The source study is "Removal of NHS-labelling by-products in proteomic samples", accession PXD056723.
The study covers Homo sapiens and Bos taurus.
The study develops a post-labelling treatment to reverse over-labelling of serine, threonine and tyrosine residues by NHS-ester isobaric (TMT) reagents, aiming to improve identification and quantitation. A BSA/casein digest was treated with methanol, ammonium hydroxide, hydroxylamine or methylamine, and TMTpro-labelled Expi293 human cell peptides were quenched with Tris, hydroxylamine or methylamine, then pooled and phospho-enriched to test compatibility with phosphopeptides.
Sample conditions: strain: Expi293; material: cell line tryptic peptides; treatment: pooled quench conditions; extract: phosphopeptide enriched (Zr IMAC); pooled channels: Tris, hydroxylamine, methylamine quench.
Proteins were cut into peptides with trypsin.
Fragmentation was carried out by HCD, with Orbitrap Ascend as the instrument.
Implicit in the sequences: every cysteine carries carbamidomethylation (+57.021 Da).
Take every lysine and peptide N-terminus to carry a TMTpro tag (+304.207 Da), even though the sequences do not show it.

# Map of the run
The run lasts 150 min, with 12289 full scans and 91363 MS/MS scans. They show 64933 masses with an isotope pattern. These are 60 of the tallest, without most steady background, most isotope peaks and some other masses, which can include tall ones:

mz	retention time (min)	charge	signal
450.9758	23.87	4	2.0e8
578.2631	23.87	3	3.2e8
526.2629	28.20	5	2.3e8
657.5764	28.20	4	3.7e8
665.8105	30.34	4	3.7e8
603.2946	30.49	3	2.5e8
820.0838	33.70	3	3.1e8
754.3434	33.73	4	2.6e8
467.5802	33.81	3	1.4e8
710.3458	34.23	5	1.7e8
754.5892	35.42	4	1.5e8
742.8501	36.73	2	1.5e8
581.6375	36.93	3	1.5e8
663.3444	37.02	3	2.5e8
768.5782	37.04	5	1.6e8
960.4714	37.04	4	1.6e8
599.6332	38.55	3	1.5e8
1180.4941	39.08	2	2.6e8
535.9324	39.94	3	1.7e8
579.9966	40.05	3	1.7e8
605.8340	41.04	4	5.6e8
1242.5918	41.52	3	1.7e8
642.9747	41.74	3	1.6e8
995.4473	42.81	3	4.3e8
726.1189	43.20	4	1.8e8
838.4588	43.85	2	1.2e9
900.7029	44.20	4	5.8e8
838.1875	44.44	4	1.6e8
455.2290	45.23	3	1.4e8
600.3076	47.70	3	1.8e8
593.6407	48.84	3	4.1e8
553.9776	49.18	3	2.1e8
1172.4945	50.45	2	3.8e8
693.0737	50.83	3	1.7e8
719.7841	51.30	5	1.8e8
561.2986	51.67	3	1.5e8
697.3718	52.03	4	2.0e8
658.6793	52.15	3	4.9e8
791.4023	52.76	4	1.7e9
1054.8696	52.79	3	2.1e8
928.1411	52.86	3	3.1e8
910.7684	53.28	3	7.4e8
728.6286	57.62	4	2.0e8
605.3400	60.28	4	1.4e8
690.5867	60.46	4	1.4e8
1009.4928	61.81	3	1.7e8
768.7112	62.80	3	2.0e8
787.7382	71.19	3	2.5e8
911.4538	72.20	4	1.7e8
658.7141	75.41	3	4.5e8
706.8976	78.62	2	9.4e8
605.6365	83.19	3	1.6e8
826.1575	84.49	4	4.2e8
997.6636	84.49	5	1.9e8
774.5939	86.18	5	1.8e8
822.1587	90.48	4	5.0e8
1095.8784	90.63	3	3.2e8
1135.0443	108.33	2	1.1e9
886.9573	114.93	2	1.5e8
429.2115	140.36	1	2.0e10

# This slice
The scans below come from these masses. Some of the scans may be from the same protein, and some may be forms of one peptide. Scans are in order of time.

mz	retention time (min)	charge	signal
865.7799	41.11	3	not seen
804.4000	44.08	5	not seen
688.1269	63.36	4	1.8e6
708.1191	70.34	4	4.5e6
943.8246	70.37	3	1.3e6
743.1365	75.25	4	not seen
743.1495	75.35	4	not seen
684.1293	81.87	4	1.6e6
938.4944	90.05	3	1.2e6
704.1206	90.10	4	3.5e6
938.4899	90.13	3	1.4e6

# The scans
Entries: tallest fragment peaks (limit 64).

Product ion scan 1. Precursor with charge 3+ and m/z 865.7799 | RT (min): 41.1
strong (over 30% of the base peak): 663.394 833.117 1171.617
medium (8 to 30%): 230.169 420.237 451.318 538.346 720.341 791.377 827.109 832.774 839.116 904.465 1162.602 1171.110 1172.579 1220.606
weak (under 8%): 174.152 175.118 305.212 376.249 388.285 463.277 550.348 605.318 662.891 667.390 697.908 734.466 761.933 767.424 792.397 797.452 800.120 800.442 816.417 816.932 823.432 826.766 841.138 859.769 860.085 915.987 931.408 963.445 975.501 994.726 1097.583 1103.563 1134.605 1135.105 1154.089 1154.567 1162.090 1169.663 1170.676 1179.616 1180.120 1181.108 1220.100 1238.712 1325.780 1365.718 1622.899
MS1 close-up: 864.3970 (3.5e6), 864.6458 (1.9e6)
Best match: DGQDAIAQS(ph)PEKESK (confidence 99%)
Protein: SAFB-like transcription modulator (SLTM, Q9NWH9)
What each peak is:
305.212: tag ion
420.237: b1
451.318: y1
538.346: y2
550.348: y4 2+
605.318: b3
663.394: y6 2+
667.390: y3
697.908: y7-H3PO4 2+
720.341: b4
761.933: y8-H3PO4 2+
791.377: b5
797.452: y9-H3PO4 2+
833.117: prec-H3PO4 3+
859.769: prec-H2O 3+
904.465: b6
915.987: b12-H3PO4 2+
975.501: b7
1103.563: b8
1172.579: b9-H3PO4
1325.780: y6

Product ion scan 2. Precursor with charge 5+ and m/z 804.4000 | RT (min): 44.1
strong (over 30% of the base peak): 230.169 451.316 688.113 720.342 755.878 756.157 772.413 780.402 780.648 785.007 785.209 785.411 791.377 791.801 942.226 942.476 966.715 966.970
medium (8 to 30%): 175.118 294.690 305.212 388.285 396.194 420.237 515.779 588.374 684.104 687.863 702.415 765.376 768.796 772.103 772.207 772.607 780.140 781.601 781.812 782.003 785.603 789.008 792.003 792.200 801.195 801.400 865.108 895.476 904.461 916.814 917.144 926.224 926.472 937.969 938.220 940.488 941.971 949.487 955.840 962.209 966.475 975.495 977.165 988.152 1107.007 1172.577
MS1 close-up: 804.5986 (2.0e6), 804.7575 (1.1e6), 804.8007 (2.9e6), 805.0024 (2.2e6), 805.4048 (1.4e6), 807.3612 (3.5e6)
Compared with scan 1, this peptide measures about 1422.65 Da heavier. Recurring here: scan 1's b1, b4, b5, b6, b7 and y1.
Best match: DGQDAIAQS(ph)PEKESKDYEM(ox)NANHK (confidence 80%); or DGQDAIAQSPEKES(ph)KDYEM(ox)NANHK (confidence 5%); or DGQDAIAQSPEKESKDY(ph)EM(ox)NANHK (confidence 5%)
Protein: SAFB-like transcription modulator (SLTM, Q9NWH9)
What each peak is for the first candidate:
294.690: y2 2+
305.212: tag ion
420.237: b1
451.316: y1
588.374: y2
702.415: y3
720.342: b4
791.377: b5
904.461: b6
916.814: y15 3+
917.144: y15 3+ 13C
975.495: b7
1172.577: b9-H3PO4

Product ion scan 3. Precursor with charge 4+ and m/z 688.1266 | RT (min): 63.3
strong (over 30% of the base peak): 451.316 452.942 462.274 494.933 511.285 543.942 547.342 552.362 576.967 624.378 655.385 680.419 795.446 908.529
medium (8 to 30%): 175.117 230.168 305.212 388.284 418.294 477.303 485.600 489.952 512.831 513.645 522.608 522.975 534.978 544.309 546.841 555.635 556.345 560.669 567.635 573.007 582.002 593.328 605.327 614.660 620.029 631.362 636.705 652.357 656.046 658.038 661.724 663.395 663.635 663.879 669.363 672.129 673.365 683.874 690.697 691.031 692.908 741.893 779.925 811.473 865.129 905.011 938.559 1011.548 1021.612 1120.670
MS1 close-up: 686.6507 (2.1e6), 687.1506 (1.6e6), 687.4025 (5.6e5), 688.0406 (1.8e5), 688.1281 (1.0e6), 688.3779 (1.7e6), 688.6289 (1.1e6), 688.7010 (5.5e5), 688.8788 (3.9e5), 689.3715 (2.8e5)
Best match: ISSKS(ph)PGHM(ox)VILDQTK (confidence 95%)
Protein: SAFB-like transcription modulator (SLTM, Q9NWH9)
What each peak is:
305.212: tag ion
418.294: b1
451.316: y1
494.933: b8 3+
512.831: b4 2+
543.942: b9 3+
547.342: b5-H3PO4 2+
552.362: y2
576.967: b10 3+
614.660: b11 3+
624.378: b7-H3PO4 2+
652.357: b12 3+
663.395: y3-NH3
663.635: prec-H3PO4 4+
672.129: prec-CH4SO 4+
673.365: b7 2+
680.419: y3
683.874: prec-NH3 4+
690.697: b13 3+
691.031: b13 3+ 13C
692.908: b8-H3PO4 2+
741.893: b8 2+
779.925: y11 2+
795.446: y4
908.529: y5
1021.612: y6
1120.670: y7

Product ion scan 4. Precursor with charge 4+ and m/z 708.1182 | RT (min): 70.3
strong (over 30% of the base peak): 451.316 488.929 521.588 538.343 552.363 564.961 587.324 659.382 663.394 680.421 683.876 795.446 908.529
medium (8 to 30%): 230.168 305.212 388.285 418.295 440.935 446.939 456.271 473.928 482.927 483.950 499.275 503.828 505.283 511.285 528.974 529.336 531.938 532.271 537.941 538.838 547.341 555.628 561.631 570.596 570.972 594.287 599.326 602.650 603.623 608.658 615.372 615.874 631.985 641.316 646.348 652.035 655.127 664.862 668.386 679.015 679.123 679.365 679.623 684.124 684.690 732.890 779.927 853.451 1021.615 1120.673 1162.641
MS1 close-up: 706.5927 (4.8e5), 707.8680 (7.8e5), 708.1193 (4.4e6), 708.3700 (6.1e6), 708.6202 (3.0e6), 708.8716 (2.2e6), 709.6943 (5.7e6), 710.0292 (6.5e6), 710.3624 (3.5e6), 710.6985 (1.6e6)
Relative to scan 3, the neutral mass is about 79.97 Da heavier. Recurring here: that scan's y1, y2, y3, y4, y5, y6, y7 and y11 2+. Shifted by that mass, divided by the ion's charge: scan 3's b8 3+ to 521.588, b9 3+ to 570.596, b10 3+ to 603.623, b11 3+ to 641.316, b12 3+ to 679.015.
Best match: IS(ph)SKS(ph)PGHM(ox)VILDQTK (confidence 55%); or ISS(ph)KS(ph)PGHM(ox)VILDQTK (confidence 45%)
Protein: SAFB-like transcription modulator (SLTM, Q9NWH9)
What each peak is for the first candidate:
305.212: tag ion
418.295: b1
451.316: y1
503.828: b4-H3PO4 2+
521.588: b8 3+
552.363: y2
570.596: b9 3+
587.324: b5-H3PO4 2+
603.623: b10 3+
641.316: b11 3+
663.394: y3-NH3
679.015: b12 3+
680.421: y3
732.890: b8-H3PO4 2+
779.927: y11 2+
795.446: y4
908.529: y5
1021.615: y6
1120.673: y7

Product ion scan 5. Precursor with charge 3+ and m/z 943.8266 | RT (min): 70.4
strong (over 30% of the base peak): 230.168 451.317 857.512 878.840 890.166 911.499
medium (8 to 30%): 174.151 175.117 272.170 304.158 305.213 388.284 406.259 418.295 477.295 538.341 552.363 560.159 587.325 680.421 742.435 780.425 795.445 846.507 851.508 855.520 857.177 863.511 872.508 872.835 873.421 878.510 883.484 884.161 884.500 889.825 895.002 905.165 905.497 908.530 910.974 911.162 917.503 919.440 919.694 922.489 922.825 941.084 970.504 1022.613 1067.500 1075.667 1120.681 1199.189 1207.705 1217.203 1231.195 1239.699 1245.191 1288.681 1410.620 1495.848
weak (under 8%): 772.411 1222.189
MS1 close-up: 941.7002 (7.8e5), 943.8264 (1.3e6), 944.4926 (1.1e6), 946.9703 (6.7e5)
Relative to scan 3, this peptide measures about 79.98 Da heavier. The peaks in common include scan 3's b1, y1, y2, y3, y4, y5 and y7.
Best match: ISS(ph)KS(ph)PGHM(ox)VILDQTK (confidence 50%); or IS(ph)SKS(ph)PGHM(ox)VILDQTK (confidence 35%); or IS(ph)S(ph)KSPGHM(ox)VILDQTK (confidence 10%)
Protein: SAFB-like transcription modulator (SLTM, Q9NWH9)
What each peak is for the first candidate:
305.213: tag ion
418.295: b1
451.317: y1
552.363: y2
587.325: b5-H3PO4 2+
680.421: y3
795.445: y4
908.530: y5
911.162: prec-H3PO4 3+
922.489: prec-CH4SO 3+
922.825: prec-CH4SO 3+ 13C
1120.681: y7

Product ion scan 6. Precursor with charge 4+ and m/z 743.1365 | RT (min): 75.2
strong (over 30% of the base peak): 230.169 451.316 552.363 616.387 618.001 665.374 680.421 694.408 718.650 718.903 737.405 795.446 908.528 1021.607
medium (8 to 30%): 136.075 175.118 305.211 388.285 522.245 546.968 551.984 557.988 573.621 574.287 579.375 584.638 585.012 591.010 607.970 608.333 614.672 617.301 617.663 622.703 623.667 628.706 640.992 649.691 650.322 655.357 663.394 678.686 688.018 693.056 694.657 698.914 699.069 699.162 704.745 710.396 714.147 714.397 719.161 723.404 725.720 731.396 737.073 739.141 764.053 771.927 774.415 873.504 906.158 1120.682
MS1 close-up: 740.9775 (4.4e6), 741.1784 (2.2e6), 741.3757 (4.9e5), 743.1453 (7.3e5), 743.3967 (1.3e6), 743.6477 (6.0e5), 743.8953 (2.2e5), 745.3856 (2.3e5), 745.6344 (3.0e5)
Best match: RISS(ph)KS(ph)PGHMVILDQTK (confidence 50%); or RIS(ph)SKS(ph)PGHMVILDQTK (confidence 40%)
Protein: SAFB-like transcription modulator (SLTM, Q9NWH9)
What each peak is for the first candidate:
305.211: tag ion
451.316: y1
522.245: int(PGHMV)
552.363: y2
573.621: b9 3+
617.301: b10 3+
650.322: b11 3+
663.394: y3-NH3
665.374: b6-H3PO4 2+
680.421: y3
688.018: b12 3+
714.397: y10-H2O 2+
718.650: prec-H3PO4 4+
718.903: prec-H3PO4 4+ 13C
723.404: y10 2+
764.053: b14 3+
771.927: y11 2+
795.446: y4
908.528: y5
1021.607: y6
1120.682: y7

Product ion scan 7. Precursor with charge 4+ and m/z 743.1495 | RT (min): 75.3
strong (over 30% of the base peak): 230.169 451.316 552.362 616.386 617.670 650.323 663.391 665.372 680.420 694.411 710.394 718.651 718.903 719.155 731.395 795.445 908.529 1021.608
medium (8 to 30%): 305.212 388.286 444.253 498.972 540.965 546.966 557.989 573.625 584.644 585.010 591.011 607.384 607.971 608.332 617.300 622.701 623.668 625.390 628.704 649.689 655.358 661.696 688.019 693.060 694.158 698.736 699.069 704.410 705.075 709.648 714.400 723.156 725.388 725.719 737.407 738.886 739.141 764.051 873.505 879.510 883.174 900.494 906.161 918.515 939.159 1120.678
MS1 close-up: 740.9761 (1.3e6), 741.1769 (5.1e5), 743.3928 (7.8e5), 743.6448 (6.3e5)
Best match: RISS(ph)KS(ph)PGHMVILDQTK (confidence 50%); or RIS(ph)SKS(ph)PGHMVILDQTK (confidence 45%); or RIS(ph)S(ph)KSPGHMVILDQTK (confidence 5%)
Protein: SAFB-like transcription modulator (SLTM, Q9NWH9)
What each peak is for the first candidate:
305.212: tag ion
451.316: y1
552.362: y2
573.625: b9 3+
617.300: b10 3+
650.323: b11 3+
663.391: y3-NH3
665.372: b6-H3PO4 2+
680.420: y3
688.019: b12 3+
714.400: y10-H2O 2+
718.651: prec-H3PO4 4+
718.903: prec-H3PO4 4+ 13C
719.155: prec-H3PO4 4+ 13C2
738.886: prec-NH3 4+
739.141: prec-NH3 4+ 13C
764.051: b14 3+
795.445: y4
908.529: y5
1021.608: y6
1120.678: y7

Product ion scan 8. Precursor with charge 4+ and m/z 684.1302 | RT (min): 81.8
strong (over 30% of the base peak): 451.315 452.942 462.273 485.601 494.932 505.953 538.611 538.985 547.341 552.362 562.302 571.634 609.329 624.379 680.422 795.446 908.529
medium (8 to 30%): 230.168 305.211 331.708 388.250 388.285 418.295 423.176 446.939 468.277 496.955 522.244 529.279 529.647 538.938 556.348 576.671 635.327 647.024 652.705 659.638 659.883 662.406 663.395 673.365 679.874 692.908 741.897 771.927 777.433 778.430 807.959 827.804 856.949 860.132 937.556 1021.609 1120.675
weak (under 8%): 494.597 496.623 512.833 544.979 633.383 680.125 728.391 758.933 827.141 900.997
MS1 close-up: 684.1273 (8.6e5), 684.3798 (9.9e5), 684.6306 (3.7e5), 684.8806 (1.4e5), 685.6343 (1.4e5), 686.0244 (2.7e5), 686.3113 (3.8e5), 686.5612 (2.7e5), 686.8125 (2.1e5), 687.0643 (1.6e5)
Relative to scan 3, this peptide measures about 15.99 Da lighter. The peaks in common include scan 3's b8 3+, y1, y2, y3, y4, y5, y6 and y7. Shifted by that mass, divided by the ion's charge: that scan's b9 3+ to 538.611, b10 3+ to 571.634, b11 3+ to 609.329, b12 3+ to 647.024, y11 2+ to 771.927.
Best match: ISSKS(ph)PGHMVILDQTK (confidence 85%); or ISS(ph)KSPGHMVILDQTK (confidence 5%); or IS(ph)SKSPGHMVILDQTK (confidence 5%)
Protein: SAFB-like transcription modulator (SLTM, Q9NWH9)
What each peak is for the first candidate:
305.211: tag ion
331.708: y3-H2O 2+
418.295: b1
423.176: int(PGHM)
451.315: y1
494.932: b8 3+
512.833: b4 2+
522.244: int(PGHMV)
538.611: b9 3+
547.341: b5-H3PO4 2+
552.362: y2
571.634: b10 3+
609.329: b11 3+
624.379: b7-H3PO4 2+
635.327: int(PGHMVI)
647.024: b12 3+
659.638: prec-H3PO4 4+
659.883: prec-H3PO4 4+ 13C
662.406: y3-H2O
663.395: y3-NH3
673.365: b7 2+
679.874: prec-NH3 4+
680.125: prec-NH3 4+ 13C
680.422: y3
692.908: b8-H3PO4 2+
741.897: b8 2+
771.927: y11 2+
777.433: y4-H2O
795.446: y4
807.959: b10-H3PO4 2+
856.949: b10 2+
908.529: y5
1021.609: y6
1120.675: y7

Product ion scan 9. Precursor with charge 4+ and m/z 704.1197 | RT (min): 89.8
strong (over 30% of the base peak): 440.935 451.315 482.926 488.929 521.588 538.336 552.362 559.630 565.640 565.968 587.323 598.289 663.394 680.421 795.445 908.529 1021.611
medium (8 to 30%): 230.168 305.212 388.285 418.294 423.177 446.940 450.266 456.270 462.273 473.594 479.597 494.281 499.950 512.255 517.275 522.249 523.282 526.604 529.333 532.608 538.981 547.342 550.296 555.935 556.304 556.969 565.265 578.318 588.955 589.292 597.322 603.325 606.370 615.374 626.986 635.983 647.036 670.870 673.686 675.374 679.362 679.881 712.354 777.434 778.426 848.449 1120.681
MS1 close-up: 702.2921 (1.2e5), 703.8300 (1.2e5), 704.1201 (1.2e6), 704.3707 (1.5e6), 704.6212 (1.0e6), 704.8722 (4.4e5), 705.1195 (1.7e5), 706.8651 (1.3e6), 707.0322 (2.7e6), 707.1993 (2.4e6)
Best match: ISS(ph)KS(ph)PGHMVILDQTK (confidence 45%); or IS(ph)SKS(ph)PGHMVILDQTK (confidence 45%); or IS(ph)S(ph)KSPGHMVILDQTK (confidence 10%)
Protein: SAFB-like transcription modulator (SLTM, Q9NWH9)
What each peak is for the first candidate:
305.212: tag ion
418.294: b1
423.177: int(PGHM)
451.315: y1
521.588: b8 3+
552.362: y2
565.265: b9 3+
587.323: b5-H3PO4 2+
598.289: b10 3+
635.983: b11 3+
663.394: y3-NH3
680.421: y3
777.434: y4-H2O
778.426: y4-NH3
795.445: y4
908.529: y5
1021.611: y6
1120.681: y7

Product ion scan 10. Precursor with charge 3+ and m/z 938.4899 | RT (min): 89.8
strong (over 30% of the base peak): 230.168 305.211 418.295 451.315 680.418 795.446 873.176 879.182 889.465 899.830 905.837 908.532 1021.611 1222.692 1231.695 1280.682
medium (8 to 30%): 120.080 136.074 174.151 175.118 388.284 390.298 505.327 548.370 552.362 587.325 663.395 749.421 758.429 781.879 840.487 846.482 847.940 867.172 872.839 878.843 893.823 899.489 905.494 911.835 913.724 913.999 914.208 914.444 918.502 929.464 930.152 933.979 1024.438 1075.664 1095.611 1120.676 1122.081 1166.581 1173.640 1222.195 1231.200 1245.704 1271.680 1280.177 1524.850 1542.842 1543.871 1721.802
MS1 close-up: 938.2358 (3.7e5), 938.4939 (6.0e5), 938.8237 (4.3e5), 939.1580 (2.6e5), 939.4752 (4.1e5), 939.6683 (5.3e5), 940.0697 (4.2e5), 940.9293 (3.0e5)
Against scan 8, the neutral mass is about 79.96 Da heavier. Recurring here: that scan's b1, y1, y2, y3, y4, y5, y6 and y7. Moved by the same mass, divided by the ion's charge: that scan's b8 2+ to 781.879.
Best match: ISS(ph)KS(ph)PGHMVILDQTK (confidence 95%)
Protein: SAFB-like transcription modulator (SLTM, Q9NWH9)
What each peak is:
305.211: tag ion
390.298: a1
418.295: b1
451.315: y1
505.327: b2
552.362: y2
587.325: b5-H3PO4 2+
663.395: y3-NH3
680.418: y3
781.879: b8 2+
795.446: y4
847.940: b10-H3PO4 2+
905.837: prec-H3PO4 3+
908.532: y5
1021.611: y6
1120.676: y7
1173.640: b5-H3PO4
1524.850: y11-H2O
1542.842: y11

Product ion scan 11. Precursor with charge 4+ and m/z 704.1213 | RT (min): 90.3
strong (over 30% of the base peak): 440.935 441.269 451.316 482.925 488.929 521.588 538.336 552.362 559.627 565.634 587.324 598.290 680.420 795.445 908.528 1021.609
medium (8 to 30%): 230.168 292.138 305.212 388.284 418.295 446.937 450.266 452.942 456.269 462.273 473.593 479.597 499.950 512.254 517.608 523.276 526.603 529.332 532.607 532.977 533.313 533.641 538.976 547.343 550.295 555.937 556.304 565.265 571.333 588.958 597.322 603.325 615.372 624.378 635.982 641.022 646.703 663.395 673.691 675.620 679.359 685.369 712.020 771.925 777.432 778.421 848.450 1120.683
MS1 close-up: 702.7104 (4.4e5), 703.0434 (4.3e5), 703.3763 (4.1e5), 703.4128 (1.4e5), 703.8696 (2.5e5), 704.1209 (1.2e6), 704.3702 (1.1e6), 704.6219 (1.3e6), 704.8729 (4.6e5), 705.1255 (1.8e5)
Best match: ISS(ph)KS(ph)PGHMVILDQTK (confidence 45%); or IS(ph)SKS(ph)PGHMVILDQTK (confidence 45%); or IS(ph)S(ph)KSPGHMVILDQTK (confidence 5%)
Protein: SAFB-like transcription modulator (SLTM, Q9NWH9)
What each peak is for the first candidate:
292.138: int(PGH)
305.212: tag ion
418.295: b1
441.269: int(VILD)
451.316: y1
521.588: b8 3+
552.362: y2
565.265: b9 3+
587.324: b5-H3PO4 2+
598.290: b10 3+
635.982: b11 3+
663.395: y3-NH3
680.420: y3
712.020: b13 3+
771.925: y11 2+
777.432: y4-H2O
778.421: y4-NH3
795.445: y4
908.528: y5
1021.609: y6
1120.683: y7

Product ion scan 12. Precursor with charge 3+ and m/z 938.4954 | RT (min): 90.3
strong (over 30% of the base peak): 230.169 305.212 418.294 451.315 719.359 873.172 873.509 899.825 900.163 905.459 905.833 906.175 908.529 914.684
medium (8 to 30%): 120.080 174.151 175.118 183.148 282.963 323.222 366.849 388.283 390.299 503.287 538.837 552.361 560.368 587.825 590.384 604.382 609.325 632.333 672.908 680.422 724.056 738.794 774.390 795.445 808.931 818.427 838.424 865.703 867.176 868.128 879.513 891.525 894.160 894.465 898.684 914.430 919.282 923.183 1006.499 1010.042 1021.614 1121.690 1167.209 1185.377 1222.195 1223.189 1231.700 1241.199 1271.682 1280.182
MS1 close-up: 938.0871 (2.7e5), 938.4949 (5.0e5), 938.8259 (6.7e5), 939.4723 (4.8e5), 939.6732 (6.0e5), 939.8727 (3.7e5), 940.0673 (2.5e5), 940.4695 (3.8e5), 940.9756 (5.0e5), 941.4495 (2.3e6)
Best match: IS(ph)S(ph)KSPGHMVILDQTK (confidence 45%); or ISS(ph)KS(ph)PGHMVILDQTK (confidence 25%); or IS(ph)SKS(ph)PGHMVILDQTK (confidence 20%)
Protein: SAFB-like transcription modulator (SLTM, Q9NWH9)
What each peak is for the first candidate:
305.212: tag ion
390.299: a1
418.294: b1
451.315: y1
552.361: y2
680.422: y3
795.445: y4
905.833: prec-H3PO4 3+
906.175: prec-H3PO4 3+ 13C
908.529: y5
1021.614: y6

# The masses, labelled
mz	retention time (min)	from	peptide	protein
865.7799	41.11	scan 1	DGQDAIAQS(ph)PEKESK	SLTM
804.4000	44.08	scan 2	DGQDAIAQS(ph)PEKESKDYEM(ox)NANHK (site uncertain)	SLTM
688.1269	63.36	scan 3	ISSKS(ph)PGHM(ox)VILDQTK	SLTM
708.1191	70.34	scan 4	IS(ph)SKS(ph)PGHM(ox)VILDQTK (site uncertain)	SLTM
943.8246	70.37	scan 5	ISS(ph)KS(ph)PGHM(ox)VILDQTK (site uncertain)	SLTM
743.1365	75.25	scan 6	RISS(ph)KS(ph)PGHMVILDQTK (site uncertain)	SLTM
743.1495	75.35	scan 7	RISS(ph)KS(ph)PGHMVILDQTK (site uncertain)	SLTM
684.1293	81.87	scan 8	ISSKS(ph)PGHMVILDQTK (site uncertain)	SLTM
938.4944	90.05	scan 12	IS(ph)S(ph)KSPGHMVILDQTK (site uncertain)	SLTM
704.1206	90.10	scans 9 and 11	ISS(ph)KS(ph)PGHMVILDQTK (site uncertain)	SLTM
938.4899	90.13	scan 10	ISS(ph)KS(ph)PGHMVILDQTK	SLTM

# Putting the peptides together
- Scans 1, 2, 3, 4, 5, 6, 7, 8, 9, 10, 11 and 12: 4 peptides of SAFB-like transcription modulator (SLTM, Q9NWH9). These scans cover residues 281-304 and 548-564 of its 1034 residues.